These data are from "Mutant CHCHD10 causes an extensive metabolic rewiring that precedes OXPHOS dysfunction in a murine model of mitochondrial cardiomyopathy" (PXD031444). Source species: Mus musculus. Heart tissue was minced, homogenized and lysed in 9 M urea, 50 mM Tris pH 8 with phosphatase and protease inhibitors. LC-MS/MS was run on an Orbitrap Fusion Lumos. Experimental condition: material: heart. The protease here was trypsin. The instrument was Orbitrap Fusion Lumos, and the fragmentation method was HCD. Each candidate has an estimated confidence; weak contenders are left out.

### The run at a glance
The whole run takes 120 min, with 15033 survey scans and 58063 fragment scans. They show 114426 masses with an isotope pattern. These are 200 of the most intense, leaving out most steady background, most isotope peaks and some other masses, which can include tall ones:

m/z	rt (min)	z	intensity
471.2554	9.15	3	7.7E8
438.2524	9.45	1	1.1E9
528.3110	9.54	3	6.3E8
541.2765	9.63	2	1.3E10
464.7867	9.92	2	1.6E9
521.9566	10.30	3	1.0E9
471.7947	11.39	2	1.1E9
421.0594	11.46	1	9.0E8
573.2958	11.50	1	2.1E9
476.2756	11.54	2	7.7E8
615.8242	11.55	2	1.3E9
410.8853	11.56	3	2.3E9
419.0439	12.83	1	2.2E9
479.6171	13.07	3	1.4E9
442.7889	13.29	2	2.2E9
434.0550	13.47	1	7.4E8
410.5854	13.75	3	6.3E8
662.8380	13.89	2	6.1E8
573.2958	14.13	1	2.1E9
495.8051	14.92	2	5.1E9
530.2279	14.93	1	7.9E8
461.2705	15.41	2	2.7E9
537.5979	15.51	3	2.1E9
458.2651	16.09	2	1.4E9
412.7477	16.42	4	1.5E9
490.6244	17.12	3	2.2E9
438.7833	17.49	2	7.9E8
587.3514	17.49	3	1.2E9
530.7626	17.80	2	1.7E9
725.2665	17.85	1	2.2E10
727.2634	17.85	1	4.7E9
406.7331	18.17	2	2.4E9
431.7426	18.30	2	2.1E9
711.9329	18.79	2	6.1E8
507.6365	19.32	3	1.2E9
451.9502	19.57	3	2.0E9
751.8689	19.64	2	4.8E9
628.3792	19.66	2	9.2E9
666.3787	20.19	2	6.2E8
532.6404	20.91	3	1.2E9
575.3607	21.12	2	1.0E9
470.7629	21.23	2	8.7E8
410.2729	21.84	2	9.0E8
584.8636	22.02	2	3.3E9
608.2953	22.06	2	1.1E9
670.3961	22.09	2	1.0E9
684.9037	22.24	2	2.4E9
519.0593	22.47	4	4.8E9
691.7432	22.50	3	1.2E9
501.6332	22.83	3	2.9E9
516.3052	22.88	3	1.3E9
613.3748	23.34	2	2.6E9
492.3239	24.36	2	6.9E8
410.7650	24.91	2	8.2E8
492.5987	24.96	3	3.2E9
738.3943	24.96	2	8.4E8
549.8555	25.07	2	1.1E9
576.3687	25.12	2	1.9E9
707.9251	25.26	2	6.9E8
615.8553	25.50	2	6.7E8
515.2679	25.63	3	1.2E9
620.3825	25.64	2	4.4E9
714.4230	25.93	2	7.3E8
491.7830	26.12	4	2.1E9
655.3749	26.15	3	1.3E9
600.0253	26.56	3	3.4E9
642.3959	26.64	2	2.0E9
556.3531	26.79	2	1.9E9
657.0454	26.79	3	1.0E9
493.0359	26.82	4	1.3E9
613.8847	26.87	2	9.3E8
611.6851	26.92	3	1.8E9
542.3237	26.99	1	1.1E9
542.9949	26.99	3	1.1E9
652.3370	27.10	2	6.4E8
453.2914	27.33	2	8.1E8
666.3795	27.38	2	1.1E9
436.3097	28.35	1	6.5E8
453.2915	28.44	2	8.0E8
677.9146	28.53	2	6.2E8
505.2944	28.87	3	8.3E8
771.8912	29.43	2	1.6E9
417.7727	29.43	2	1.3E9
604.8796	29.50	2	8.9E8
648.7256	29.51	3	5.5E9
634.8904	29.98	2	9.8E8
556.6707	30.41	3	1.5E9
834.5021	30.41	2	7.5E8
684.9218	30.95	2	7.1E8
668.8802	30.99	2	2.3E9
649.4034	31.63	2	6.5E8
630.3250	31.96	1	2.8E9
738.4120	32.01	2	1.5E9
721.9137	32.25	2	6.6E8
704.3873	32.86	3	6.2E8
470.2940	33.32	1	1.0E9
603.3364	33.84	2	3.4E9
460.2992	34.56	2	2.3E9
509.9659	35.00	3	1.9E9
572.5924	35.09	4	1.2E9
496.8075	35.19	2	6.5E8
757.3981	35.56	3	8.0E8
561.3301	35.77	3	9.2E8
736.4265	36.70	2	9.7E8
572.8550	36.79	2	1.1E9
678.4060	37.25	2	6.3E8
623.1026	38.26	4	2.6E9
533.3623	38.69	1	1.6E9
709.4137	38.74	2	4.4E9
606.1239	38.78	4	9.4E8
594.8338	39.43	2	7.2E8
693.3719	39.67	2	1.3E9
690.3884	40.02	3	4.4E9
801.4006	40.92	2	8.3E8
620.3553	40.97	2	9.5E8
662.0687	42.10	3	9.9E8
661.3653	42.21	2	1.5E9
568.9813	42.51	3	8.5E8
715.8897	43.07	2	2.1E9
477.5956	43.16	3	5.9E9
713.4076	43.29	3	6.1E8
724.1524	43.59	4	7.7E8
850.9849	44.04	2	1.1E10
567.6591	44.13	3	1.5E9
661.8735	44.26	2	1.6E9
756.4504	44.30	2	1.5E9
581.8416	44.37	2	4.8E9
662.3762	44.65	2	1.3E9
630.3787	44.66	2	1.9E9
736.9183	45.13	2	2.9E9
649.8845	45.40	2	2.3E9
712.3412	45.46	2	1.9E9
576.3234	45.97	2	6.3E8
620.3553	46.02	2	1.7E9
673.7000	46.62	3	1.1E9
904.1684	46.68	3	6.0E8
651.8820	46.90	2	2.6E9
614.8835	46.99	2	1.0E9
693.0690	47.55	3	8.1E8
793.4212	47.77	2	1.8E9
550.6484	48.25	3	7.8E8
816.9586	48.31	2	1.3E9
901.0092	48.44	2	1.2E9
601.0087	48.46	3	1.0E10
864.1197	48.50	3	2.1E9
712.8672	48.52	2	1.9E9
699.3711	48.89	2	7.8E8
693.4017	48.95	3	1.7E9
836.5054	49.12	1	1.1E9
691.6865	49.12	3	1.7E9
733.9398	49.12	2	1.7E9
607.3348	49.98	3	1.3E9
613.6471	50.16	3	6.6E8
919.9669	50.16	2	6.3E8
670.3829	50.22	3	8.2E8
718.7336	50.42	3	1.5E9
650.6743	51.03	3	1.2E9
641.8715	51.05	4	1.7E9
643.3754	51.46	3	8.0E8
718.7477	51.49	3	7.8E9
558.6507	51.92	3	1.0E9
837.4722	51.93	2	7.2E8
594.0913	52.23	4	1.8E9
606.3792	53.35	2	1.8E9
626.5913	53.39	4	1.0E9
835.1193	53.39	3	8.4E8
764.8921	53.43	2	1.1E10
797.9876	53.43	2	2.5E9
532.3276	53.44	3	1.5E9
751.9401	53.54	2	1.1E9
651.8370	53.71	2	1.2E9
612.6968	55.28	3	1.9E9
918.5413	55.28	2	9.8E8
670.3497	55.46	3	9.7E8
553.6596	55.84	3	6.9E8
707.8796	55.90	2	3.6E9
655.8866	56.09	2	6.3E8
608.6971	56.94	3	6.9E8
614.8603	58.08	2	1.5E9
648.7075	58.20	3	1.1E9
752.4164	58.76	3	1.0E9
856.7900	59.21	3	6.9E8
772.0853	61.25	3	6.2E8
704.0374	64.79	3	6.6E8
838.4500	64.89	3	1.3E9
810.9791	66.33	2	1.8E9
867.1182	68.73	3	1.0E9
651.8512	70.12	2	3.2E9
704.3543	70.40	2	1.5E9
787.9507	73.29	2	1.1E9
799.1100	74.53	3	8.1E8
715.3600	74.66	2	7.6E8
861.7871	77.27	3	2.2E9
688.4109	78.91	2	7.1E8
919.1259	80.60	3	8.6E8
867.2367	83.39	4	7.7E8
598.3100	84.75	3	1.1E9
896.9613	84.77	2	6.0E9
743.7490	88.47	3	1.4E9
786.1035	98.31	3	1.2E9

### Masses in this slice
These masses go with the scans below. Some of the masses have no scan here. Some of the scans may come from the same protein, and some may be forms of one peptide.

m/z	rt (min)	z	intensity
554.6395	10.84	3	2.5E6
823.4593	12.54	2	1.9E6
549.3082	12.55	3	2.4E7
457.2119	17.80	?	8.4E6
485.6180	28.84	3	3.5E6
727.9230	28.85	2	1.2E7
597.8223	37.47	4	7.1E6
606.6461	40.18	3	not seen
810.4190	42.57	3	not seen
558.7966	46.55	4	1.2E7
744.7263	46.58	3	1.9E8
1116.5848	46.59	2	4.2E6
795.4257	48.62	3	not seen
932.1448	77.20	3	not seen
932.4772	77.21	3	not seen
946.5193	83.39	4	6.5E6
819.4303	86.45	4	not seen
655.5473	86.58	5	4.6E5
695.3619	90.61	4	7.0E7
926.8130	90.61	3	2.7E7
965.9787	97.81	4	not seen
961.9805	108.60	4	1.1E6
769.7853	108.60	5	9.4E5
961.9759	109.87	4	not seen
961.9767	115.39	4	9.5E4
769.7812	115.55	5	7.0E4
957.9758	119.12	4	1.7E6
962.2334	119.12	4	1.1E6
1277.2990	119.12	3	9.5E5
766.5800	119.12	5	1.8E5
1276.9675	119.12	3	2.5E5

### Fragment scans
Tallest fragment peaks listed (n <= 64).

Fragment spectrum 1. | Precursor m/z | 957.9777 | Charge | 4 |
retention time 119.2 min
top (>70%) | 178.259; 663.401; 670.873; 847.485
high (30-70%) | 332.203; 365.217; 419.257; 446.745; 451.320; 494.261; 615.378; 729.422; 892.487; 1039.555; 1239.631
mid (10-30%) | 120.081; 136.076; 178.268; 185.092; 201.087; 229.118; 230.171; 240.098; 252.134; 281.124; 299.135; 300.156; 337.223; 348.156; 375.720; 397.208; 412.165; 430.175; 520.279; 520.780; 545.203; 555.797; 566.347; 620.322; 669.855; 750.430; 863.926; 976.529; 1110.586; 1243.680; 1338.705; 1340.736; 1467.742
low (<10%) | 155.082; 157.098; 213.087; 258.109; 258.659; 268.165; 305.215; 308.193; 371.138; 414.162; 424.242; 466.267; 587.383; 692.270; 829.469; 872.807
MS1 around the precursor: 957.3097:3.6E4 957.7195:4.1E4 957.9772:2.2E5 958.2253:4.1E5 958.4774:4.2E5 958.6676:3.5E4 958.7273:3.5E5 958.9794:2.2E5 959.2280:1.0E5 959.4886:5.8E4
Top hit: [+304.2071]-NPVNYFAEVEQMAFDPSNMPPGIEPSPDK[+304.2071] (0.99)
From: Catalase (Cat, P24270)
Fragment annotation: 120.081 [imm F] | 136.076 [imm Y] | 155.082 [int(PG)] | 157.098 [int(PS-CO)] | 185.092 [int(PS)] | 201.087 [int(AE)] | 213.087 [int(DP)] | 229.118 [int(EV)] | 240.098 [int(EQ-H2O)] | 252.134 [int(PPG)] | 258.109 [int(EQ)] | 268.165 [int(PGI)] | 281.124 [int(PSN-H2O)] | 299.135 [int(PSN)] | 300.156 [int(AEV)] | 305.215 [intact tag] | 332.203 [y_3++] | 348.156 [int(FAE)] | 365.217 [int(PPGI)] | 375.720 [y_4++] | 397.208 [int(PGIE)] | 414.162 [int(DPSN)] | 419.257 [b_1] | 424.242 [y_5++] | 430.175 [int(PSNM)] | 451.320 [y_1] | 494.261 [int(PPGIE)] | 566.347 [y_2] | 587.383 [a_3] | 615.378 [b_3] | 663.401 [y_3] | 670.873 [y_10++] | 729.422 [b_4] | 750.430 [y_4] | 829.469 [y_5-H2O] | 847.485 [y_5] | 892.487 [b_5] | 976.529 [y_6] | 1039.555 [b_6] | 1110.586 [b_7] | 1239.631 [b_8] | 1243.680 [y_9] | 1338.705 [b_9] | 1340.736 [y_10] | 1467.742 [b_10]

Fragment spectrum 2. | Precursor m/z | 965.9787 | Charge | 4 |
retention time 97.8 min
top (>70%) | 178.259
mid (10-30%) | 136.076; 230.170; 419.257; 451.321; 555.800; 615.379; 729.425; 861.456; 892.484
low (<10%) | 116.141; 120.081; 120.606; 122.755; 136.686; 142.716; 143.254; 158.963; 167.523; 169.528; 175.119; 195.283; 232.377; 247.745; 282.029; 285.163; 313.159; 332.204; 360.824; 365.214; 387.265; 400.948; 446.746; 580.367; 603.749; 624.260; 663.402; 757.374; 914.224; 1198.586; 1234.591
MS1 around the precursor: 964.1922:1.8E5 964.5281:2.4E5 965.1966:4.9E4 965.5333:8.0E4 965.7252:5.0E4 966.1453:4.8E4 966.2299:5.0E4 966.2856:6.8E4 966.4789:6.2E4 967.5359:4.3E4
Compared with scan 1, the neutral mass is about 32.00 Da heavier. The peaks in common include scan 1's b_1, b_3, b_4, b_5, y_1, y_3 and y_3++.
Top hit: [+304.2071]-NPVNYFAEVEQM[+15.9949]AFDPSNM[+15.9949]PPGIEPSPDK[+304.2071] (0.60)
From: Catalase (Cat, P24270), if the peptide is right
Fragment annotation: 120.081 [imm F] | 136.076 [imm Y] | 332.204 [y_3++] | 419.257 [b_1] | 451.321 [y_1] | 615.379 [b_3] | 663.402 [y_3] | 729.425 [b_4] | 892.484 [b_5]

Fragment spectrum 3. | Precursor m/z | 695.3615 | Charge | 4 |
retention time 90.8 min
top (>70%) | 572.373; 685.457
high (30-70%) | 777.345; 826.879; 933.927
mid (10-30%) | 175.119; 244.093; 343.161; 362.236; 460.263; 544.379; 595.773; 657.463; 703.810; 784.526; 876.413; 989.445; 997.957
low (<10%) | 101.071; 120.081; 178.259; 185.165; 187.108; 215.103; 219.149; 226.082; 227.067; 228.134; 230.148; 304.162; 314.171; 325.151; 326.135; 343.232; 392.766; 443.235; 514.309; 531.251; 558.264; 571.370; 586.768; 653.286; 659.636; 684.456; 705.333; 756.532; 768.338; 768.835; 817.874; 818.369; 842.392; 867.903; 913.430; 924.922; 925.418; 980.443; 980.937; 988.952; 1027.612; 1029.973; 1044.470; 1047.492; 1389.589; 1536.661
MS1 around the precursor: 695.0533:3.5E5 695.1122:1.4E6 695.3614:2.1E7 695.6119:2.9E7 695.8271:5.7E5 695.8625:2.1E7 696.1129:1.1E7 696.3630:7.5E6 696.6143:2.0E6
Top hit: [+304.2071]-GPLLVQDVVFTDEMAHFDRER (0.99)
From: Catalase (Cat, P24270)
Fragment annotation: 101.071 [imm Q] | 120.081 [imm F] | 175.119 [y_1] | 187.108 [int(DV-CO)] | 215.103 [int(DV)] | 228.134 [int(VQ)] | 244.093 [int(QD)] | 304.162 [y_2] | 314.171 [int(DVV)] | 343.161 [int(VQD)] | 362.236 [b_1] | 443.235 [y_3-NH3] | 460.263 [y_3] | 531.251 [y_8++] | 544.379 [a_3] | 558.264 [y_4-NH3] | 572.373 [b_3] | 586.768 [y_9-H2O++] | 595.773 [y_9++] | 653.286 [y_10++] | 657.463 [a_4] | 685.457 [b_4] | 703.810 [y_11++] | 705.333 [y_5-NH3] | 756.532 [a_5] | 768.338 [y_12-H2O++] | 768.835 [y_12-NH3++] | 777.345 [y_12++] | 784.526 [b_5] | 817.874 [y_13-H2O++] | 818.369 [y_13-NH3++] | 826.879 [y_13++] | 842.392 [y_6-NH3] | 867.903 [y_14-NH3++] | 876.413 [y_14++] | 913.430 [y_7-NH3] | 924.922 [y_15-H2O++] | 925.418 [y_15-NH3++] | 933.927 [y_15++] | 988.952 [y_16-H2O++] | 989.445 [y_16-NH3++] | 997.957 [y_16++] | 1027.612 [b_7] | 1044.470 [y_8-NH3] | 1047.492 [y_17++] | 1389.589 [y_11-NH3] | 1536.661 [y_12-NH3]

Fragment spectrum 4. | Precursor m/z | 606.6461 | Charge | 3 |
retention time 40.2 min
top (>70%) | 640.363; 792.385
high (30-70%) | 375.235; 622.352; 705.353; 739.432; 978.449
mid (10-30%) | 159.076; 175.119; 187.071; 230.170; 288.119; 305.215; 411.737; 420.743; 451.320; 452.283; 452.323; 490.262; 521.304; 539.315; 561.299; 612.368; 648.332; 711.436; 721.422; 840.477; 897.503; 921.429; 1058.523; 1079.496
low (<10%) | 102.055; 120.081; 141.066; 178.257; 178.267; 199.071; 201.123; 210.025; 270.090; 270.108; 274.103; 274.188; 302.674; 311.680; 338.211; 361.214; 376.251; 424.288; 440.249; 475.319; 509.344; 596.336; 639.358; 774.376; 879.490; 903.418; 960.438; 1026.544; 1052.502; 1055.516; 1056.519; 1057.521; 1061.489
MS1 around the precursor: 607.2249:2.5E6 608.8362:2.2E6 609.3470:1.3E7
Top hit: [+304.2071]-FSTVTGESGSADTVR (0.99)
From: Catalase (Cat, P24270)
Fragment annotation: 102.055 [imm E] | 120.081 [imm F] | 141.066 [int(TG-H2O)] | 159.076 [int(TG)] | 175.119 [y_1] | 187.071 [int(GE)] | 201.123 [int(TV)] | 270.108 [int(TGE-H2O)] | 274.103 [int(GES)] | 274.188 [y_2] | 288.119 [int(TGE)] | 305.215 [intact tag] | 375.235 [y_3] | 424.288 [a_1] | 452.283 [b_1] | 490.262 [y_4] | 521.304 [b_2-H2O] | 539.315 [b_2] | 561.299 [y_5] | 612.368 [a_3] | 622.352 [b_3-H2O] | 640.363 [b_3] | 648.332 [y_6] | 705.353 [y_7] | 711.436 [a_4] | 721.422 [b_4-H2O] | 739.432 [b_4] | 774.376 [y_8-H2O] | 792.385 [y_8] | 840.477 [b_5] | 879.490 [b_6-H2O] | 897.503 [b_6] | 903.418 [y_9-H2O] | 921.429 [y_9] | 960.438 [y_10-H2O] | 978.449 [y_10] | 1026.544 [b_7] | 1061.489 [y_11-H2O] | 1079.496 [y_11]

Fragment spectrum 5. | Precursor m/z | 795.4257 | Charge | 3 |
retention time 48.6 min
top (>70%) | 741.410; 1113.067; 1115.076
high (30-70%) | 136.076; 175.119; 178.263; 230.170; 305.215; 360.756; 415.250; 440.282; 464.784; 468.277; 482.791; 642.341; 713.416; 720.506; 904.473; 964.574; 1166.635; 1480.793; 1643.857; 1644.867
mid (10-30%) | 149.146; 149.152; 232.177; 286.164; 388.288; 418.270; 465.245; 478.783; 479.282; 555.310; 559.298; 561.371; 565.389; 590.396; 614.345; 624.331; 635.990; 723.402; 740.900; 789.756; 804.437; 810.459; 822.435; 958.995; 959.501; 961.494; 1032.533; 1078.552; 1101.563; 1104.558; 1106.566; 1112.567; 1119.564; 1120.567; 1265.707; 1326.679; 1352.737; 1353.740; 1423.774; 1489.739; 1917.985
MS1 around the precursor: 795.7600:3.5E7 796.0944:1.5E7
Top hit: [+304.2071]-YSSVYGASVSDEDLK[+304.2071]R (0.99)
From: MICOS complex subunit Mic19 (Chchd3, Q9CRB9)
Fragment annotation: 136.076 [imm Y] | 175.119 [y_1] | 305.215 [intact tag] | 360.756 [y_3++] | 418.270 [y_4++] | 440.282 [a_1] | 468.277 [b_1] | 482.791 [y_5++] | 555.310 [b_2] | 590.396 [y_2-NH3] | 614.345 [a_3] | 624.331 [b_3-H2O] | 642.341 [b_3] | 713.416 [a_4] | 720.506 [y_3] | 723.402 [b_4-H2O] | 740.900 [y_11++] | 741.410 [b_4] | 789.756 [parent-NH3+++] | 822.435 [y_12++] | 904.473 [b_5] | 958.995 [y_15++] | 959.501 [y_15++ isotope] | 961.494 [b_6] | 964.574 [y_5] | 1032.533 [b_7] | 1101.563 [b_8-H2O] | 1119.564 [b_8] | 1120.567 [b_8 isotope] | 1166.635 [y_7] | 1265.707 [y_8] | 1352.737 [y_9] | 1353.740 [y_9 isotope] | 1423.774 [y_10] | 1480.793 [y_11] | 1643.857 [y_12] | 1644.867 [y_12 isotope]

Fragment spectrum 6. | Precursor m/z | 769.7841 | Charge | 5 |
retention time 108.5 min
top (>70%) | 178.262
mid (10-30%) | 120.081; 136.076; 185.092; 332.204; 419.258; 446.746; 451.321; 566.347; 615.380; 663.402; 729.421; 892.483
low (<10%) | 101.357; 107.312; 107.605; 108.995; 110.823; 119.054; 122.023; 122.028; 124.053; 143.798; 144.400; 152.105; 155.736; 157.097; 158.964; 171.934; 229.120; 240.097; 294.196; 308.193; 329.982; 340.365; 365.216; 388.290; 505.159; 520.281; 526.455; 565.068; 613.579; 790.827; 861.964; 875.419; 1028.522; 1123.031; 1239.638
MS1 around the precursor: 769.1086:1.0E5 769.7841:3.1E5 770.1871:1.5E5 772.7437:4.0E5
Compared with scan 1, this peptide measures about 16.00 Da heavier. Shared peaks include that scan's b_3, b_4, b_5, b_8, y_1, y_2, y_3 and y_3++.
Top hit: [+304.2071]-NPVNYFAEVEQMAFDPSNM[+15.9949]PPGIEPSPDK[+304.2071] (0.50); else [+304.2071]-NPVNYFAEVEQM[+15.9949]AFDPSNMPPGIEPSPDK[+304.2071] (0.40)
From: Catalase (Cat, P24270)
Fragment annotation for the leading candidate: 120.081 [imm F] | 136.076 [imm Y] | 157.097 [int(PS-CO)] | 185.092 [int(PS)] | 229.120 [int(EV)] | 332.204 [y_3++] | 365.216 [int(PPGI)] | 419.258 [b_1] | 451.321 [y_1] | 566.347 [y_2] | 615.380 [b_3] | 663.402 [y_3] | 729.421 [b_4] | 892.483 [b_5] | 1239.638 [b_8]

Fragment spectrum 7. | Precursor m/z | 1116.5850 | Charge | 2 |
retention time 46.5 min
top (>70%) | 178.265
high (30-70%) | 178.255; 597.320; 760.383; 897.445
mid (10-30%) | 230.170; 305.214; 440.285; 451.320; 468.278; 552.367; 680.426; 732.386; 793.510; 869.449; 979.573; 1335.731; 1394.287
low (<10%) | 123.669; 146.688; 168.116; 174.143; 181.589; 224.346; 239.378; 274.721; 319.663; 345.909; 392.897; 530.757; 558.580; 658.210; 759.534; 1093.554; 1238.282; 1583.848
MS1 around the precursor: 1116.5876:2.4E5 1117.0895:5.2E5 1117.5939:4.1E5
Top hit: [+304.2071]-YEYHPVC[+57.0215]ADLQTK[+304.2071] (0.99)
From: MICOS complex subunit Mic19 (Chchd3, Q9CRB9)
Fragment annotation: 305.214 [intact tag] | 440.285 [a_1] | 451.320 [y_1] | 468.278 [b_1] | 552.367 [y_2] | 597.320 [b_2] | 680.426 [y_3] | 732.386 [a_3] | 760.383 [b_3] | 793.510 [y_4] | 869.449 [a_4] | 897.445 [b_4] | 979.573 [y_6] | 1093.554 [b_6] | 1335.731 [y_9]

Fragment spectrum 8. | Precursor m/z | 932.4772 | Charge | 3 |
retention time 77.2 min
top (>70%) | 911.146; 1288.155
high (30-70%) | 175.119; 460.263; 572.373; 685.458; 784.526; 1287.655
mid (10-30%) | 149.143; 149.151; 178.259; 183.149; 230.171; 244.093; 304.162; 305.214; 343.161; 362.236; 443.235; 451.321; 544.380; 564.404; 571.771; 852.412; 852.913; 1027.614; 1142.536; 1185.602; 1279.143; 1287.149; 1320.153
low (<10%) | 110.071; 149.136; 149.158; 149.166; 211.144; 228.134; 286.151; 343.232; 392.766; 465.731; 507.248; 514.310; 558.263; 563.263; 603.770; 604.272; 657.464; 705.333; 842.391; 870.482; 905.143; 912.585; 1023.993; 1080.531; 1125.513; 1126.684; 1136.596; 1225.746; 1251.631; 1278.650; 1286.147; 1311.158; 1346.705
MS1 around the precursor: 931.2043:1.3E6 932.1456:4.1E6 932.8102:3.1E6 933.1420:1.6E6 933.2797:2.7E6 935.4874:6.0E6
Top hit: [+304.2071]-GPLLVQDVVFTDEM[+15.9949]AHFDRER picked at isotope +1 (0.98)
From: Catalase (Cat, P24270)
Fragment annotation: 110.071 [imm H] | 175.119 [y_1] | 286.151 [y_2-H2O] | 304.162 [y_2] | 305.214 [intact tag] | 343.161 [int(VQD)] | 362.236 [b_1] | 443.235 [y_3-NH3] | 460.263 [y_3] | 465.731 [y_7++] | 544.380 [a_3] | 558.263 [y_4-NH3] | 571.771 [y_9-CH4SO++] | 572.373 [b_3] | 603.770 [y_9++] | 604.272 [y_9++ isotope] | 657.464 [a_4] | 685.458 [b_4] | 705.333 [y_5-NH3] | 784.526 [b_5] | 842.391 [y_6-NH3] | 912.585 [b_6] | 1027.614 [b_7] | 1126.684 [b_8] | 1142.536 [y_9-CH4SO] | 1225.746 [b_9]

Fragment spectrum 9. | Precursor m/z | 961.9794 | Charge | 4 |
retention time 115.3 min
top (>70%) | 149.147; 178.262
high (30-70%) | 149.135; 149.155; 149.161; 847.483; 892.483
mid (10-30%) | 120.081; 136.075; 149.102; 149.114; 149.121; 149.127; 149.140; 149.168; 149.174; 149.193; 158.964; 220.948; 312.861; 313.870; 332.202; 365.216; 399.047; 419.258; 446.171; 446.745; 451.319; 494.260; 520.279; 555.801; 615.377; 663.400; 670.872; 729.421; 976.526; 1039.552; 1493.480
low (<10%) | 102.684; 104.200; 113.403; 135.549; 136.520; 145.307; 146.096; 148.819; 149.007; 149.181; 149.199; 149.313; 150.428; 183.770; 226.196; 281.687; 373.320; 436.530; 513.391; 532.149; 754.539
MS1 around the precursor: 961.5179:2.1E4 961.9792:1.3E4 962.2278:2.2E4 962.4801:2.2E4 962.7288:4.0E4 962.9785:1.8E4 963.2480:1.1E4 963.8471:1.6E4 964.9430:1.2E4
Compared with scan 1, this peptide measures about 16.01 Da heavier. Recurring here: scan 1's b_5, b_6, y_1, y_3, y_3++, y_5, y_6 and y_10++.
Top hit: [+304.2071]-NPVNYFAEVEQMAFDPSNM[+15.9949]PPGIEPSPDK[+304.2071] (0.50); else [+304.2071]-NPVNYFAEVEQM[+15.9949]AFDPSNMPPGIEPSPDK[+304.2071] (0.35)
From: Catalase (Cat, P24270)
Fragment annotation for the leading candidate: 120.081 [imm F] | 136.075 [imm Y] | 332.202 [y_3++] | 365.216 [int(PPGI)] | 419.258 [b_1] | 446.171 [int(PSNM[+15.9949])] | 451.319 [y_1] | 494.260 [int(PPGIE)] | 615.377 [b_3] | 663.400 [y_3] | 670.872 [y_10++] | 729.421 [b_4] | 847.483 [y_5] | 892.483 [b_5] | 976.526 [y_6] | 1039.552 [b_6]

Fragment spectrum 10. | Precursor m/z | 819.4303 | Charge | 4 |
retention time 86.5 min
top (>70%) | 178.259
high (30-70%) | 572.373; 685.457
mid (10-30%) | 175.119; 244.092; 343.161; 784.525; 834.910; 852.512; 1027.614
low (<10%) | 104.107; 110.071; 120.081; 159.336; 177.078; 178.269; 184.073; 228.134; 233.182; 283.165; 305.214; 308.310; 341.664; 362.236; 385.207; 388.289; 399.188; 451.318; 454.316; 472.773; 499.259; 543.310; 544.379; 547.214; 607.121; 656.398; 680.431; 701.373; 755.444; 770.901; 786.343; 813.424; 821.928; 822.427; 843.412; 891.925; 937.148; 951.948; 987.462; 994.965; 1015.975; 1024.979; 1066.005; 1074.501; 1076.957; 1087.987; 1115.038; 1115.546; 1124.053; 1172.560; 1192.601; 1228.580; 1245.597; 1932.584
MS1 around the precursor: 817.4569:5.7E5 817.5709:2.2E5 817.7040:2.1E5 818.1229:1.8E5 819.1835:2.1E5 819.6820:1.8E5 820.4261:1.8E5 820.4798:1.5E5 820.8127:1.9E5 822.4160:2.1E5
Top hit: [+304.2071]-GPLLVQDVVFTDEMAHFDRERIPER picked at isotope +1 (0.90)
From: Catalase (Cat, P24270)
Fragment annotation: 110.071 [imm H] | 120.081 [imm F] | 175.119 [y_1] | 305.214 [intact tag] | 343.161 [int(VQD)] | 362.236 [b_1] | 544.379 [a_3] | 572.373 [b_3] | 685.457 [b_4] | 784.525 [b_5] | 843.412 [y_13++] | 891.925 [y_14-H2O++] | 1015.975 [y_16-H2O++] | 1024.979 [y_16++] | 1027.614 [b_7] | 1066.005 [y_17-NH3++] | 1115.038 [y_18-H2O++] | 1115.546 [y_18-NH3++] | 1124.053 [y_18++] | 1172.560 [y_19-H2O++] | 1245.597 [y_20++]

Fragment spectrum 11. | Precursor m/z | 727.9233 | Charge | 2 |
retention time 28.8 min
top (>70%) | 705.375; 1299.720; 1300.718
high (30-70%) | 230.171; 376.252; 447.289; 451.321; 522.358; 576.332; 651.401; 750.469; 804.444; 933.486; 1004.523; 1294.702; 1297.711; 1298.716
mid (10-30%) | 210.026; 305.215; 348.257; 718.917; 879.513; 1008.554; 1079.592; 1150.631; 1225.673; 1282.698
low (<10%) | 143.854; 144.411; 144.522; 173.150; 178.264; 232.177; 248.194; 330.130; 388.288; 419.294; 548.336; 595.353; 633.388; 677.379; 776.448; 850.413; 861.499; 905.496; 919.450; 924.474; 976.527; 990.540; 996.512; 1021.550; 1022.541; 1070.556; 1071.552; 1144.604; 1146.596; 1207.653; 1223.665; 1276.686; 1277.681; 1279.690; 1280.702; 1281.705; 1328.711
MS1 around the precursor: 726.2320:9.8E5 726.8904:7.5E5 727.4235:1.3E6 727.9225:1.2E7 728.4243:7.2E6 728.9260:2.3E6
Top hit: [+304.2071]-AAEEVEAK[+304.2071] (0.99)
From: MICOS complex subunit Mic19 (Chchd3, Q9CRB9)
Fragment annotation: 305.215 [intact tag] | 330.130 [int(AEE)] | 348.257 [a_1] | 376.252 [b_1] | 419.294 [a_2] | 447.289 [b_2] | 451.321 [y_1] | 522.358 [y_2] | 548.336 [a_3] | 576.332 [b_3] | 633.388 [y_3-H2O] | 651.401 [y_3] | 677.379 [a_4] | 705.375 [b_4] | 718.917 [parent-H2O++] | 750.469 [y_4] | 776.448 [a_5] | 804.444 [b_5] | 861.499 [y_5-H2O] | 879.513 [y_5] | 905.496 [a_6] | 933.486 [b_6] | 976.527 [a_7] | 990.540 [y_6-H2O] | 1004.523 [b_7] | 1008.554 [y_6] | 1079.592 [y_7]

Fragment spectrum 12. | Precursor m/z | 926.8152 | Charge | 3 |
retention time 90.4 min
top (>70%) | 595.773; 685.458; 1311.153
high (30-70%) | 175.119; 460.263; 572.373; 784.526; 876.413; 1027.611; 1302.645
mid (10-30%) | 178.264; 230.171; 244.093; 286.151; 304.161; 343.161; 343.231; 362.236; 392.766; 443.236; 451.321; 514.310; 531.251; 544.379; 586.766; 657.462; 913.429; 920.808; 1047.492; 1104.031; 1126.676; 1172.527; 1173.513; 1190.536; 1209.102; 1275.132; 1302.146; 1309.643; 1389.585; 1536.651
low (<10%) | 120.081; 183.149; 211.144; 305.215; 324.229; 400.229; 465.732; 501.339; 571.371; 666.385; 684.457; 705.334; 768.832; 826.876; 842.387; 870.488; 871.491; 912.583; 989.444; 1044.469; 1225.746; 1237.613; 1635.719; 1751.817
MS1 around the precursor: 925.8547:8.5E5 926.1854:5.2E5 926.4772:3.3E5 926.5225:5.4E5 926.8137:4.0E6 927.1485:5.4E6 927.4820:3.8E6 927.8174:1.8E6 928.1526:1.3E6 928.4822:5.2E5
The same neutral mass as scan 3, at another charge and at about the same time. Recurring here: that scan's y_1, y_2, y_3, y_8++, y_9++, y_13++, y_14++ and y_17++.
Top hit: [+304.2071]-GPLLVQDVVFTDEMAHFDRER (0.99)
From: Catalase (Cat, P24270)
Fragment annotation: 120.081 [imm F] | 175.119 [y_1] | 183.149 [int(PL-CO)] | 211.144 [int(PL)] | 244.093 [int(QD)] | 286.151 [y_2-H2O] | 304.161 [y_2] | 305.215 [intact tag] | 324.229 [int(PLL)] | 343.161 [int(VQD)] | 362.236 [b_1] | 443.236 [y_3-NH3] | 460.263 [y_3] | 465.732 [y_7++] | 531.251 [y_8++] | 544.379 [a_3] | 572.373 [b_3] | 586.766 [y_9-H2O++] | 595.773 [y_9++] | 657.462 [a_4] | 666.385 [int(PLLVQD)] | 685.458 [b_4] | 705.334 [y_5-NH3] | 768.832 [y_12-NH3++] | 784.526 [b_5] | 826.876 [y_13++] | 842.387 [y_6-NH3] | 876.413 [y_14++] | 912.583 [b_6] | 913.429 [y_7-NH3] | 920.808 [parent-H2O+++] | 989.444 [y_16-NH3++] | 1027.611 [b_7] | 1044.469 [y_8-NH3] | 1047.492 [y_17++] | 1104.031 [y_18++] | 1126.676 [b_8] | 1172.527 [y_9-H2O] | 1173.513 [y_9-NH3] | 1190.536 [y_9] | 1209.102 [y_20++] | 1225.746 [b_9] | 1389.585 [y_11-NH3] | 1536.651 [y_12-NH3] | 1635.719 [y_13-NH3] | 1751.817 [y_14]

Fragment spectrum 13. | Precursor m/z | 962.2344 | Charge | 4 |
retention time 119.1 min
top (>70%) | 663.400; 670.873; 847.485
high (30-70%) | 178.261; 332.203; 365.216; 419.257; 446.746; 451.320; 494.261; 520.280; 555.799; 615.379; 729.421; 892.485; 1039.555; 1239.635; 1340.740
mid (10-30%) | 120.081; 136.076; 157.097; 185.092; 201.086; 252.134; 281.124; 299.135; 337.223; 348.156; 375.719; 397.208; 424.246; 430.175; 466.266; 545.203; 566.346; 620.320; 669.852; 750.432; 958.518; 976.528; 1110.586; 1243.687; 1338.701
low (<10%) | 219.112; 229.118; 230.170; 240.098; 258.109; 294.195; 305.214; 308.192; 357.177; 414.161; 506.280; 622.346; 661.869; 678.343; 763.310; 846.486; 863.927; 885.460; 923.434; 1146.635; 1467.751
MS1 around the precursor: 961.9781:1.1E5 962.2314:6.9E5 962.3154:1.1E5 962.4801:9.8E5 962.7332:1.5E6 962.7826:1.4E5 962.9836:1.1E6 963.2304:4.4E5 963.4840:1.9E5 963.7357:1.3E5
Top hit: [+304.2071]-NPVNYFAEVEQM[+15.9949]AFDPSNMPPGIEPSPDK[+304.2071] picked at isotope +1 (0.45); else [+304.2071]-NPVNYFAEVEQMAFDPSNM[+15.9949]PPGIEPSPDK[+304.2071] picked at isotope +1 (0.35); else [+304.2071]-NPVNYFAEVEQMAFDP[+15.9949]SNMPPGIEPSPDK[+304.2071] picked at isotope +1 (0.10)
From: Catalase (Cat, P24270)
Fragment annotation for the leading candidate: 120.081 [imm F] | 136.076 [imm Y] | 157.097 [int(PS-CO)] | 185.092 [int(PS)] | 201.086 [int(AE)] | 219.112 [int(FA)] | 229.118 [int(EV)] | 240.098 [int(EQ-H2O)] | 252.134 [int(PPG)] | 258.109 [int(EQ)] | 281.124 [int(PSN-H2O)] | 299.135 [int(PSN)] | 305.214 [intact tag] | 332.203 [y_3++] | 348.156 [int(FAE)] | 357.177 [int(VEQ)] | 365.216 [int(PPGI)] | 375.719 [y_4++] | 397.208 [int(PGIE)] | 414.161 [int(DPSN)] | 419.257 [b_1] | 424.246 [y_5++] | 430.175 [int(PSNM)] | 451.320 [y_1] | 494.261 [int(PPGIE)] | 566.346 [y_2] | 615.379 [b_3] | 622.346 [y_9++] | 661.869 [y_10-H2O++] | 663.400 [y_3] | 670.873 [y_10++] | 729.421 [b_4] | 750.432 [y_4] | 847.485 [y_5] | 885.460 [y_14++] | 892.485 [b_5] | 958.518 [y_6-H2O] | 976.528 [y_6] | 1039.555 [b_6] | 1110.586 [b_7] | 1146.635 [y_8] | 1239.635 [b_8] | 1243.687 [y_9] | 1338.701 [b_9] | 1340.740 [y_10] | 1467.751 [b_10]

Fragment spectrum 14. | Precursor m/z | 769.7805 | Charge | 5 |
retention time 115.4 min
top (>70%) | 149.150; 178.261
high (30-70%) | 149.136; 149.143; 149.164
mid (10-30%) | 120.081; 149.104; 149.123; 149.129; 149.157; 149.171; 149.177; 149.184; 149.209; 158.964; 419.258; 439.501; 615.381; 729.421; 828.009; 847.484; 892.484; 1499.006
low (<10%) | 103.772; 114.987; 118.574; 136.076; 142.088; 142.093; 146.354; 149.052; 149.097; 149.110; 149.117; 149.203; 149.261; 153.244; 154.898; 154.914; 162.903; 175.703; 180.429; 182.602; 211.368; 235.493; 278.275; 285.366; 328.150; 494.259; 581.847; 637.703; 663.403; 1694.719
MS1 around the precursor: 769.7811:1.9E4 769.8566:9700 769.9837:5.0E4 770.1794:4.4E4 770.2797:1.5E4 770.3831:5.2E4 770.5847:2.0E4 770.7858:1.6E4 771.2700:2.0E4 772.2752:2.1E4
Top hit: [+304.2071]-NPVNYFAEVEQMAFDPSNM[+15.9949]PPGIEPSPDK[+304.2071] (0.35); else [+304.2071]-NPVNYFAEVEQM[+15.9949]AFDPSNMPPGIEPSPDK[+304.2071] (0.25)
From: Catalase (Cat, P24270), if the peptide is right
Fragment annotation for the leading candidate: 120.081 [imm F] | 136.076 [imm Y] | 419.258 [b_1] | 615.381 [b_3] | 663.403 [y_3] | 729.421 [b_4] | 847.484 [y_5] | 892.484 [b_5]

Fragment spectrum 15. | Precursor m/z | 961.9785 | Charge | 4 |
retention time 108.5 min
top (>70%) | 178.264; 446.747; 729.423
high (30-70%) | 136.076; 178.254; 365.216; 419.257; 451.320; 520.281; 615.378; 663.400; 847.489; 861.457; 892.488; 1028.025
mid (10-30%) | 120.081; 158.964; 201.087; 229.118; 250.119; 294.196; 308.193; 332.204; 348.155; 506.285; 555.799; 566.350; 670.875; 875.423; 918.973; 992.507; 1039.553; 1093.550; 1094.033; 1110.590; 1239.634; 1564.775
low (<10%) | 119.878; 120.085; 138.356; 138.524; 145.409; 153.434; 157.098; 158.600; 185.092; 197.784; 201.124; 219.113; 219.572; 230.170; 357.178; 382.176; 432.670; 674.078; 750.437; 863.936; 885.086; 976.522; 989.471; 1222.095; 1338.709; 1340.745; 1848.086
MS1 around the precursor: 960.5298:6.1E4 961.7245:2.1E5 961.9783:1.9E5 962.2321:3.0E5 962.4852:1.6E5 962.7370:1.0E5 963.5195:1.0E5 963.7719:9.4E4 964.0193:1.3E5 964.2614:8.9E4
Against scan 1, the neutral mass is about 16.00 Da heavier. Recurring here: that scan's y_2, y_3, y_3++, y_4, y_5, y_6, y_10 and y_10++.
Top hit: [+304.2071]-NPVNYFAEVEQMAFDPSNM[+15.9949]PPGIEPSPDK[+304.2071] (0.70); else [+304.2071]-NPVNYFAEVEQM[+15.9949]AFDPSNMPPGIEPSPDK[+304.2071] (0.30)
From: Catalase (Cat, P24270)
Fragment annotation for the leading candidate: 120.081 [imm F] | 136.076 [imm Y] | 157.098 [int(PS-CO)] | 185.092 [int(PS)] | 201.087 [int(AE)] | 201.124 [int(EV-CO)] | 219.113 [int(FA)] | 229.118 [int(EV)] | 332.204 [y_3++] | 348.155 [int(FAE)] | 357.178 [int(VEQ)] | 365.216 [int(PPGI)] | 382.176 [int(YFA)] | 419.257 [b_1] | 451.320 [y_1] | 566.350 [y_2] | 615.378 [b_3] | 663.400 [y_3] | 670.875 [y_10++] | 729.423 [b_4] | 750.437 [y_4] | 847.489 [y_5] | 892.488 [b_5] | 976.522 [y_6] | 1039.553 [b_6] | 1110.590 [b_7] | 1239.634 [b_8] | 1338.709 [b_9] | 1340.745 [y_10]

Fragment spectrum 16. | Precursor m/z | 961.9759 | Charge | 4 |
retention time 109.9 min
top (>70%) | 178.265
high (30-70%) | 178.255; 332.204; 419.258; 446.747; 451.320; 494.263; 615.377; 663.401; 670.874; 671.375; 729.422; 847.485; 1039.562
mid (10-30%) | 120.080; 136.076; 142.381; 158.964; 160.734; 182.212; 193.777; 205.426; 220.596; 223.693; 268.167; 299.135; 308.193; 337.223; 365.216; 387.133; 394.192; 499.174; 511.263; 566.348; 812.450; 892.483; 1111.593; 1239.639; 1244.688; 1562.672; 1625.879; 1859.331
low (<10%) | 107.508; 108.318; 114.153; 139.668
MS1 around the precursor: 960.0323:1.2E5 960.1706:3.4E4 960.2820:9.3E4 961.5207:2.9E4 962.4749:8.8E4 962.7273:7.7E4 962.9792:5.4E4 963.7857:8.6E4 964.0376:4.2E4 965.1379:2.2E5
Compared with scan 1, this peptide measures about 15.99 Da heavier. Shared peaks include scan 1's b_6, b_8, y_1, y_2, y_3, y_3++, y_5 and y_10++.
Top hit: [+304.2071]-NPVNYFAEVEQMAFDPSNM[+15.9949]PPGIEPSPDK[+304.2071] (0.50); else [+304.2071]-NPVNYFAEVEQM[+15.9949]AFDPSNMPPGIEPSPDK[+304.2071] (0.40)
From: Catalase (Cat, P24270)
Fragment annotation for the leading candidate: 120.080 [imm F] | 136.076 [imm Y] | 268.167 [int(PGI)] | 299.135 [int(PSN)] | 332.204 [y_3++] | 365.216 [int(PPGI)] | 419.258 [b_1] | 451.320 [y_1] | 494.263 [int(PPGIE)] | 566.348 [y_2] | 615.377 [b_3] | 663.401 [y_3] | 670.874 [y_10++] | 671.375 [y_10++ isotope] | 729.422 [b_4] | 847.485 [y_5] | 892.483 [b_5] | 1039.562 [b_6] | 1239.639 [b_8]

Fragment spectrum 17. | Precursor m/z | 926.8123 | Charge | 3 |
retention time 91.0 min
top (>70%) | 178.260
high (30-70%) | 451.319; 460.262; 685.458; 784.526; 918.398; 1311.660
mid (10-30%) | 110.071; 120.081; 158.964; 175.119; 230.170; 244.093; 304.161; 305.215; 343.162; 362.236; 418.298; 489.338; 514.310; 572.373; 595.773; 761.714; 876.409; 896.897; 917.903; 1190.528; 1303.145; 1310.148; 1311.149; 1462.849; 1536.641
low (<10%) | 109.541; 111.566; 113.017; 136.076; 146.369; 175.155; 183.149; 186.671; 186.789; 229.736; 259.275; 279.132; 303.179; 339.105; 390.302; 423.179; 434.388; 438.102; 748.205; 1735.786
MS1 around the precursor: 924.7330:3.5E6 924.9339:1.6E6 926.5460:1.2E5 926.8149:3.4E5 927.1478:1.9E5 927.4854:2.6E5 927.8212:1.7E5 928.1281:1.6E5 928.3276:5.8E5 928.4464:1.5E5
Same neutral mass as scan 3, in a different charge state and at about the same time. Recurring here: scan 3's b_3, b_4, b_5, y_1, y_2, y_3, y_9++ and y_14++.
Top hit: [+304.2071]-GPLLVQDVVFTDEMAHFDRER (0.90)
From: Catalase (Cat, P24270)
Fragment annotation: 110.071 [imm H] | 120.081 [imm F] | 175.119 [y_1] | 304.161 [y_2] | 305.215 [intact tag] | 343.162 [int(VQD)] | 362.236 [b_1] | 460.262 [y_3] | 572.373 [b_3] | 595.773 [y_9++] | 685.458 [b_4] | 784.526 [b_5] | 876.409 [y_14++] | 1190.528 [y_9] | 1536.641 [y_12-NH3]

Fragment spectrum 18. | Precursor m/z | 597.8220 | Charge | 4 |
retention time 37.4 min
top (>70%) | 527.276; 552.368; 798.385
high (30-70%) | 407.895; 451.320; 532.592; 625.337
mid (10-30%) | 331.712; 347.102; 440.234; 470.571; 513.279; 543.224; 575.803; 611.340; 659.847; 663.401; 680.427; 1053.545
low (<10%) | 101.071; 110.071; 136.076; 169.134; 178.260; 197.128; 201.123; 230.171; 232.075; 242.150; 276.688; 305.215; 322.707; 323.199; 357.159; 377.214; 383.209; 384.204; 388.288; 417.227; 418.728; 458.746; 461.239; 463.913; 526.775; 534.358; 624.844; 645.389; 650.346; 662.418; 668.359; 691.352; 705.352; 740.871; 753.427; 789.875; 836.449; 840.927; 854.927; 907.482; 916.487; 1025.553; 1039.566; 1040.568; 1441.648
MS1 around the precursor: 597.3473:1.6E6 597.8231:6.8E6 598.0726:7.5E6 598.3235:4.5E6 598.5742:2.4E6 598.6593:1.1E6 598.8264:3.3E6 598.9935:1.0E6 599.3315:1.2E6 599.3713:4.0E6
Relative to scan 7, the neutral mass is about 156.10 Da heavier. Recurring here: that scan's y_1, y_2 and y_3. Moved by the same mass: that scan's b_2 to 753.427 (b_3 here), b_3 to 916.487 (b_4 here), b_4 to 1053.545 (b_5 here).
Top hit: [+304.2071]-RYEYHPVC[+57.0215]ADLQTK[+304.2071] (0.99)
From: MICOS complex subunit Mic19 (Chchd3, Q9CRB9)
Fragment annotation: 101.071 [imm Q] | 110.071 [imm H] | 136.076 [imm Y] | 169.134 [int(PV-CO)] | 197.128 [int(PV)] | 232.075 [int(C[+57.0215]A)] | 242.150 [int(LQ)] | 276.688 [y_2++] | 305.215 [intact tag] | 331.712 [y_3-H2O++] | 347.102 [int(C[+57.0215]AD)] | 357.159 [int(PVC[+57.0215])] | 377.214 [b_3++] | 384.204 [b_6+++] | 417.227 [b_7+++] | 451.320 [y_1] | 458.746 [b_4++] | 470.571 [b_8+++] | 527.276 [b_5++] | 532.592 [b_10+++] | 534.358 [y_2-H2O] | 543.224 [int(PVC[+57.0215]AD)] | 552.368 [y_2] | 575.803 [b_6++] | 625.337 [b_7++] | 659.847 [y_9-NH3++] | 662.418 [y_3-H2O] | 663.401 [y_3-NH3] | 680.427 [y_3] | 705.352 [b_8++] | 740.871 [b_9++] | 753.427 [b_3] | 789.875 [b_10-NH3++] | 798.385 [b_10++] | 854.927 [b_11++] | 916.487 [b_4] | 1025.553 [a_5] | 1053.545 [b_5]

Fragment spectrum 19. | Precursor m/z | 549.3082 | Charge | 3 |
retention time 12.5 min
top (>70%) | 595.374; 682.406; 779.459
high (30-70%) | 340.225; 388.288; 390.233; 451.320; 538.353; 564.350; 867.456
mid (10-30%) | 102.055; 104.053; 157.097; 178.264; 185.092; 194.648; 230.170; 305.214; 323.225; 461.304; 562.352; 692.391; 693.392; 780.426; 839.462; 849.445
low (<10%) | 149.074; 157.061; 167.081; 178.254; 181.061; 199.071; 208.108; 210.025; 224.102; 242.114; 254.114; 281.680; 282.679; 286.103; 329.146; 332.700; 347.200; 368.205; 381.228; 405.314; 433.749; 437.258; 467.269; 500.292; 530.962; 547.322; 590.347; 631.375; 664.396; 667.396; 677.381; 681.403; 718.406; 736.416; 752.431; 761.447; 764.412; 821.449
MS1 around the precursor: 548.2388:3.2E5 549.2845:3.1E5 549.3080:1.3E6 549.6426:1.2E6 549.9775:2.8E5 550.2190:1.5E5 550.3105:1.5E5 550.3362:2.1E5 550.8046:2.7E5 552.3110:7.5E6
Top hit: MK[+304.2071]ESSPSGSK[+304.2071] (0.99)
From: MICOS complex subunit Mic19 (Chchd3, Q9CRB9)
Fragment annotation: 102.055 [imm E] | 104.053 [imm M] | 157.097 [int(SP-CO)] | 167.081 [int(SP-H2O)] | 185.092 [int(SP)] | 224.102 [int(PSG-H2O)] | 242.114 [int(PSG)] | 282.679 [b_2++] | 305.214 [intact tag] | 329.146 [int(SPSG)] | 332.700 [y_4-H2O++] | 347.200 [b_3++] | 381.228 [y_5-H2O++] | 390.233 [y_5++] | 433.749 [y_6++] | 451.320 [y_1] | 538.353 [y_2] | 547.322 [b_2-NH3] | 562.352 [int(K[+304.2071]E)] | 564.350 [b_2] | 595.374 [y_3] | 664.396 [y_4-H2O] | 682.406 [y_4] | 693.392 [b_3] | 736.416 [int(K[+304.2071]ESS)] | 752.431 [a_4] | 761.447 [y_5-H2O] | 779.459 [y_5] | 780.426 [b_4] | 839.462 [a_5] | 849.445 [b_5-H2O] | 867.456 [b_5]

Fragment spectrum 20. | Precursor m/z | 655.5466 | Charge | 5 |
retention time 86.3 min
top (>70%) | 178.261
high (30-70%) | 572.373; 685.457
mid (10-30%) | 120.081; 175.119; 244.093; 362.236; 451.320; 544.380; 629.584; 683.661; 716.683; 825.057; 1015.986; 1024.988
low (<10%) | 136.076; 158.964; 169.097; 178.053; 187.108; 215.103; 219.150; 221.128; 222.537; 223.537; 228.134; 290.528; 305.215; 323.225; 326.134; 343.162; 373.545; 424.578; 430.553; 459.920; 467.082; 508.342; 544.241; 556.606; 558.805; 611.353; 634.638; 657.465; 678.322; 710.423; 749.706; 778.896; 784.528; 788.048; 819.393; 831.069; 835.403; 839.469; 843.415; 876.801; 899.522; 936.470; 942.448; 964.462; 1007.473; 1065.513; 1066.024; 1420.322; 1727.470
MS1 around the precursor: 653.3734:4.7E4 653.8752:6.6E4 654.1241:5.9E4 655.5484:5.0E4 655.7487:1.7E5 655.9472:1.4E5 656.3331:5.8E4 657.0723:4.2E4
Against scan 12, the neutral mass is about 495.27 Da heavier. Shared peaks include scan 12's b_1, b_3, b_4, b_5 and y_1. Moved by the same mass, divided by the ion's charge: that scan's y_8++ to 778.896 (y_12++ here), y_9++ to 843.415 (y_13++ here).
Top hit: [+304.2071]-GPLLVQDVVFTDEMAHFDRERIPER (0.99)
From: Catalase (Cat, P24270)
Fragment annotation: 120.081 [imm F] | 175.119 [y_1] | 187.108 [int(DV-CO)] | 215.103 [int(DV)] | 228.134 [int(VQ)] | 244.093 [int(QD)] | 305.215 [intact tag] | 343.162 [int(VQD)] | 362.236 [b_1] | 544.380 [a_3] | 572.373 [b_3] | 634.638 [y_15+++] | 657.465 [a_4] | 683.661 [y_16+++] | 685.457 [b_4] | 716.683 [y_17+++] | 749.706 [y_18+++] | 778.896 [y_12++] | 784.528 [b_5] | 788.048 [y_19+++] | 843.415 [y_13++] | 942.448 [y_15-H2O++] | 1015.986 [y_16-H2O++] | 1024.988 [y_16++] | 1065.513 [y_17-H2O++] | 1066.024 [y_17-H2O++ isotope]

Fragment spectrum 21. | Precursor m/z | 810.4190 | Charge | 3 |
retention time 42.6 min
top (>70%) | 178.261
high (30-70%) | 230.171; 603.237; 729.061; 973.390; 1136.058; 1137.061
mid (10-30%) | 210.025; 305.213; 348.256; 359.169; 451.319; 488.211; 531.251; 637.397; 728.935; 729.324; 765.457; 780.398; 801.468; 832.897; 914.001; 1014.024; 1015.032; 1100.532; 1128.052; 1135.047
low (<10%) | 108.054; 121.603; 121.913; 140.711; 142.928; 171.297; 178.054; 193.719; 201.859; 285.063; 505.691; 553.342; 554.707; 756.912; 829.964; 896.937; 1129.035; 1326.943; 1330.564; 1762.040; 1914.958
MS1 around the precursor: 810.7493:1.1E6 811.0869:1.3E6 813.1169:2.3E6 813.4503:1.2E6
Top hit: [+42.0106]-SDSRDPASDQMK[+304.2071]QWK[+304.2071] (0.99)
From: Catalase (Cat, P24270)
Fragment annotation: 305.213 [intact tag] | 359.169 [int(DSR)] | 451.319 [y_1] | 488.211 [b_4] | 603.237 [b_5] | 637.397 [y_2] | 728.935 [y_6++] | 729.061 [y_13+++] | 765.457 [y_3] | 829.964 [y_8++] | 832.897 [b_12++] | 896.937 [b_13++] | 914.001 [y_10++] | 973.390 [b_9]

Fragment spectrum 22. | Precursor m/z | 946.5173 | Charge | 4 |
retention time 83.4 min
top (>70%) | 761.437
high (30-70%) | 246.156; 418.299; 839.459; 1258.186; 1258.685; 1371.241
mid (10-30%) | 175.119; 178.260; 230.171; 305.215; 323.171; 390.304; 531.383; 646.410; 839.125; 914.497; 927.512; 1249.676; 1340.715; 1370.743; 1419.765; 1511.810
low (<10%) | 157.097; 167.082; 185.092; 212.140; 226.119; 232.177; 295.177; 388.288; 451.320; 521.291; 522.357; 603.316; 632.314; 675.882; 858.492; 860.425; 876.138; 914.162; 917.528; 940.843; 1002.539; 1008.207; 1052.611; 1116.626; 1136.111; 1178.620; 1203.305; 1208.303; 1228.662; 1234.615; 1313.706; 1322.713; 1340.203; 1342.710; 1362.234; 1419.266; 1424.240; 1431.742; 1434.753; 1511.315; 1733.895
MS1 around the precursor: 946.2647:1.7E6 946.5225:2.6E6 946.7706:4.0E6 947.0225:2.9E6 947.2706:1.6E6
Top hit: [+304.2071]-ILDDPSPPQPGEEK[+304.2071]LAALTAGGRVEWAEAR picked at isotope +1 (0.90)
From: Carnitine O-palmitoyltransferase 1, muscle isoform (Cpt1b, Q924X2)
Fragment annotation: 157.097 [int(PS-CO)] | 167.082 [int(PS-H2O)] | 175.119 [y_1] | 185.092 [int(PS)] | 226.119 [int(PQ)] | 246.156 [y_2] | 305.215 [intact tag] | 323.171 [int(PPQ)] | 390.304 [a_1] | 418.299 [b_1] | 531.383 [b_2] | 632.314 [y_5] | 646.410 [b_3] | 761.437 [b_4] | 839.125 [y_21+++] | 839.459 [y_21+++ isotope] | 858.492 [b_5] | 860.425 [y_7] | 914.162 [y_23+++] | 914.497 [y_23+++ isotope] | 927.512 [b_6-H2O] | 1116.626 [y_18++] | 1203.305 [b_29+++] | 1249.676 [b_9-H2O] | 1258.186 [y_21++] | 1258.685 [y_21++ isotope] | 1313.706 [y_22-NH3++] | 1362.234 [y_23-NH3++] | 1370.743 [y_23++] | 1371.241 [y_23++ isotope] | 1419.266 [y_24++] | 1419.765 [y_24++ isotope] | 1511.315 [y_26++] | 1511.810 [y_26++ isotope]

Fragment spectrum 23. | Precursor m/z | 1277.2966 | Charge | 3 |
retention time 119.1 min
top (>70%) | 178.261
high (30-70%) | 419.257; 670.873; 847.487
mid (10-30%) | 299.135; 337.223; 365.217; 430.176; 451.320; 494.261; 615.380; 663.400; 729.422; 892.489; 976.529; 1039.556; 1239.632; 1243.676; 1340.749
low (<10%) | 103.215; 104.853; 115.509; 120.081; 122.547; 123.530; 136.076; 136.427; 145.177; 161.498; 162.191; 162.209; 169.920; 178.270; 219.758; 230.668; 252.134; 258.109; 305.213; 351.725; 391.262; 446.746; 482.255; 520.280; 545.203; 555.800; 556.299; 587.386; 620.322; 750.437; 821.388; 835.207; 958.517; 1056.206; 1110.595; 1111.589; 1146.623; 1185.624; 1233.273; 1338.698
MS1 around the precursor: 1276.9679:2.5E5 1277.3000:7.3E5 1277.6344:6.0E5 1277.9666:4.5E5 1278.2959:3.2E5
Top hit: [+304.2071]-NPVNYFAEVEQMAFDPSNMPPGIEPSPDK[+304.2071] picked at isotope +1 (0.75); else [+304.2071]-NPVNYFAEVEQMAFDPSN[+0.9840]MPPGIEPSPDK[+304.2071] (0.20)
From: Catalase (Cat, P24270)
Fragment annotation for the leading candidate: 120.081 [imm F] | 136.076 [imm Y] | 252.134 [int(PPG)] | 258.109 [int(EQ)] | 299.135 [int(PSN)] | 305.213 [intact tag] | 365.217 [int(PPGI)] | 391.262 [a_1] | 419.257 [b_1] | 430.176 [int(PSNM)] | 451.320 [y_1] | 494.261 [int(PPGIE)] | 587.386 [a_3] | 615.380 [b_3] | 663.400 [y_3] | 670.873 [y_10++] | 729.422 [b_4] | 750.437 [y_4] | 847.487 [y_5] | 892.489 [b_5] | 958.517 [y_6-H2O] | 976.529 [y_6] | 1039.556 [b_6] | 1110.595 [b_7] | 1111.589 [b_7 isotope] | 1146.623 [y_8] | 1239.632 [b_8] | 1243.676 [y_9] | 1338.698 [b_9] | 1340.749 [y_10]

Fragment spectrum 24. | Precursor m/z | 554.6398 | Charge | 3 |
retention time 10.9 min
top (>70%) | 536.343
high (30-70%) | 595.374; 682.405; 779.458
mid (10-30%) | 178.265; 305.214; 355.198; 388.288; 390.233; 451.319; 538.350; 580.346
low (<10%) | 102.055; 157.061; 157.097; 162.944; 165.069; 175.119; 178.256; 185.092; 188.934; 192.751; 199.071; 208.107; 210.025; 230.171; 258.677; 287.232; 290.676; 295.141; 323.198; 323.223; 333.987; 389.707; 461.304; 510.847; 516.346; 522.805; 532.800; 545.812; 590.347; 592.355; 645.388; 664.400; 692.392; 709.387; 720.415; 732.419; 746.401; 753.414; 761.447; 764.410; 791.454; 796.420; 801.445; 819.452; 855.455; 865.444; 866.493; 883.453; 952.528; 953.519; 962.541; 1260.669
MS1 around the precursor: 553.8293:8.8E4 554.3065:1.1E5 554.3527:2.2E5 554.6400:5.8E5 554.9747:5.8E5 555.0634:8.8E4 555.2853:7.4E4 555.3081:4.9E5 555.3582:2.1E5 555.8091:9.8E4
Relative to scan 19, this peptide measures about 15.99 Da heavier. Recurring here: that scan's y_1, y_2, y_3, y_4, y_5 and y_5++. Shifted by that mass, divided by the ion's charge: scan 19's b_2 to 580.346, b_2++ to 290.676, b_3 to 709.387, b_3++ to 355.198, b_4 to 796.420.
Top hit: M[+15.9949]K[+304.2071]ESSPSGSK[+304.2071] (0.99)
From: MICOS complex subunit Mic19 (Chchd3, Q9CRB9)
Fragment annotation: 102.055 [imm E] | 157.097 [int(SP-CO)] | 185.092 [int(SP)] | 290.676 [b_2++] | 305.214 [intact tag] | 355.198 [b_3++] | 389.707 [b_4-H2O++] | 390.233 [y_5++] | 451.319 [y_1] | 516.346 [b_2-CH4SO] | 538.350 [y_2] | 580.346 [b_2] | 595.374 [y_3] | 645.388 [b_3-CH4SO] | 664.400 [y_4-H2O] | 682.405 [y_4] | 709.387 [b_3] | 732.419 [b_4-CH4SO] | 761.447 [y_5-H2O] | 779.458 [y_5] | 796.420 [b_4] | 819.452 [b_5-CH4SO] | 855.455 [a_5] | 865.444 [b_5-H2O] | 866.493 [y_6] | 883.453 [b_5] | 953.519 [y_7]

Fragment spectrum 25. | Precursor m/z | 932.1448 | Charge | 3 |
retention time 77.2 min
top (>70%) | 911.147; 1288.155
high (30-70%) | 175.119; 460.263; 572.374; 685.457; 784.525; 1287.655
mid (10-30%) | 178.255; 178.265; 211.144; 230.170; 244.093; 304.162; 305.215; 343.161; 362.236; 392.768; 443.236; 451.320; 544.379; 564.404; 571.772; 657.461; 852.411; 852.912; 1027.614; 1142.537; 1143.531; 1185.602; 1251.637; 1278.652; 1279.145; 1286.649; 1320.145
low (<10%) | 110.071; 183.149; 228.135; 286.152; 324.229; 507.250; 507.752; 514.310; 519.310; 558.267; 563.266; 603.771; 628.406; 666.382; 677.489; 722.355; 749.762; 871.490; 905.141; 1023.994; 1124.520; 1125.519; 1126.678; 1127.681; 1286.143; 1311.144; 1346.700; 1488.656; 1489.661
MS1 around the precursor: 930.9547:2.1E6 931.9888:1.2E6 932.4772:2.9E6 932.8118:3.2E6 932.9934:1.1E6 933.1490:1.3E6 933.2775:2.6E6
Relative to scan 12, the neutral mass is about 15.99 Da heavier. Recurring here: that scan's b_3, b_4, b_5, b_7, b_8, y_1, y_2 and y_3. Moved by the same mass, divided by the ion's charge: that scan's y_9++ to 603.771.
Top hit: [+304.2071]-GPLLVQDVVFTDEM[+15.9949]AHFDRER (0.99)
From: Catalase (Cat, P24270)
Fragment annotation: 110.071 [imm H] | 175.119 [y_1] | 286.152 [y_2-H2O] | 304.162 [y_2] | 305.215 [intact tag] | 324.229 [int(PLL)] | 343.161 [int(VQD)] | 362.236 [b_1] | 443.236 [y_3-NH3] | 460.263 [y_3] | 544.379 [a_3] | 558.267 [y_4-NH3] | 571.772 [y_9-CH4SO++] | 572.374 [b_3] | 603.771 [y_9++] | 657.461 [a_4] | 666.382 [int(PLLVQD)] | 685.457 [b_4] | 722.355 [y_5] | 784.525 [b_5] | 1027.614 [b_7] | 1126.678 [b_8] | 1127.681 [b_8 isotope] | 1142.537 [y_9-CH4SO] | 1143.531 [y_9-CH4SO isotope]

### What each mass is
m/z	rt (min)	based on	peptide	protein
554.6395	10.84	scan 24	M[+15.9949]K[+304.2071]ESSPSGSK[+304.2071]	Chchd3
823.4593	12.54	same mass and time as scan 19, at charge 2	MK[+304.2071]ESSPSGSK[+304.2071]	Chchd3
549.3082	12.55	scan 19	MK[+304.2071]ESSPSGSK[+304.2071]	Chchd3
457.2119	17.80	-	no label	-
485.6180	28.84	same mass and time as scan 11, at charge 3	[+304.2071]-AAEEVEAK[+304.2071]	Chchd3
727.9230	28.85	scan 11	[+304.2071]-AAEEVEAK[+304.2071]	Chchd3
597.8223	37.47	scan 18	[+304.2071]-RYEYHPVC[+57.0215]ADLQTK[+304.2071]	Chchd3
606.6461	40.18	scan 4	[+304.2071]-FSTVTGESGSADTVR	Cat
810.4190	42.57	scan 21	[+42.0106]-SDSRDPASDQMK[+304.2071]QWK[+304.2071]	Cat
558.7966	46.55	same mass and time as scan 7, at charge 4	[+304.2071]-YEYHPVC[+57.0215]ADLQTK[+304.2071]	Chchd3
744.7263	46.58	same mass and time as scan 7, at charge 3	[+304.2071]-YEYHPVC[+57.0215]ADLQTK[+304.2071]	Chchd3
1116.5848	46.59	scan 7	[+304.2071]-YEYHPVC[+57.0215]ADLQTK[+304.2071]	Chchd3
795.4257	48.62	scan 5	[+304.2071]-YSSVYGASVSDEDLK[+304.2071]R	Chchd3
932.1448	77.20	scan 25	[+304.2071]-GPLLVQDVVFTDEM[+15.9949]AHFDRER	Cat
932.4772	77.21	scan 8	[+304.2071]-GPLLVQDVVFTDEM[+15.9949]AHFDRER picked at isotope +1	Cat
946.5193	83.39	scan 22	[+304.2071]-ILDDPSPPQPGEEK[+304.2071]LAALTAGGRVEWAEAR picked at isotope +1	Cpt1b
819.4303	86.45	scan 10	[+304.2071]-GPLLVQDVVFTDEMAHFDRERIPER picked at isotope +1	Cat
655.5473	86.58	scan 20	[+304.2071]-GPLLVQDVVFTDEMAHFDRERIPER	Cat
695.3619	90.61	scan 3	[+304.2071]-GPLLVQDVVFTDEMAHFDRER	Cat
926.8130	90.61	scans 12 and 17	[+304.2071]-GPLLVQDVVFTDEMAHFDRER	Cat
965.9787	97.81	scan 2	[+304.2071]-NPVNYFAEVEQM[+15.9949]AFDPSNM[+15.9949]PPGIEPSPDK[+304.2071] (uncertain)	Cat, if the peptide is right
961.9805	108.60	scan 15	[+304.2071]-NPVNYFAEVEQMAFDPSNM[+15.9949]PPGIEPSPDK[+304.2071] (site uncertain)	Cat
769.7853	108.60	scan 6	[+304.2071]-NPVNYFAEVEQMAFDPSNM[+15.9949]PPGIEPSPDK[+304.2071] (site uncertain)	Cat
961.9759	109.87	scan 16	[+304.2071]-NPVNYFAEVEQMAFDPSNM[+15.9949]PPGIEPSPDK[+304.2071] (site uncertain)	Cat
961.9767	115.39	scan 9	[+304.2071]-NPVNYFAEVEQMAFDPSNM[+15.9949]PPGIEPSPDK[+304.2071] (site uncertain)	Cat
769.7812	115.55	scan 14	[+304.2071]-NPVNYFAEVEQMAFDPSNM[+15.9949]PPGIEPSPDK[+304.2071] (only a guess)	Cat, if the peptide is right
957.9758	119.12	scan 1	[+304.2071]-NPVNYFAEVEQMAFDPSNMPPGIEPSPDK[+304.2071]	Cat
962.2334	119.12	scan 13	[+304.2071]-NPVNYFAEVEQM[+15.9949]AFDPSNMPPGIEPSPDK[+304.2071] picked at isotope +1 (site uncertain)	Cat
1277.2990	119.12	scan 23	[+304.2071]-NPVNYFAEVEQMAFDPSNMPPGIEPSPDK[+304.2071] picked at isotope +1 (uncertain)	Cat
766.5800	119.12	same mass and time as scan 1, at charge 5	[+304.2071]-NPVNYFAEVEQMAFDPSNMPPGIEPSPDK[+304.2071]	Cat
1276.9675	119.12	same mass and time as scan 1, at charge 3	[+304.2071]-NPVNYFAEVEQMAFDPSNMPPGIEPSPDK[+304.2071]	Cat

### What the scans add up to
- Scans 1, 3, 4, 6, 8, 9, 10, 12, 13, 15, 16, 17, 20, 21, 23 and 25: 5 peptides of Catalase (Cat, P24270). These scans cover residues 2-16, 48-72, 113-127 and 321-349 of its 527 residues. Scans 2 and 14 may belong here too.
- Scans 5, 7, 11, 18, 19 and 24: 5 peptides of MICOS complex subunit Mic19 (Chchd3, Q9CRB9). These scans cover residues 36-45, 49-64, 166-173 and 176-189 of its 227 residues.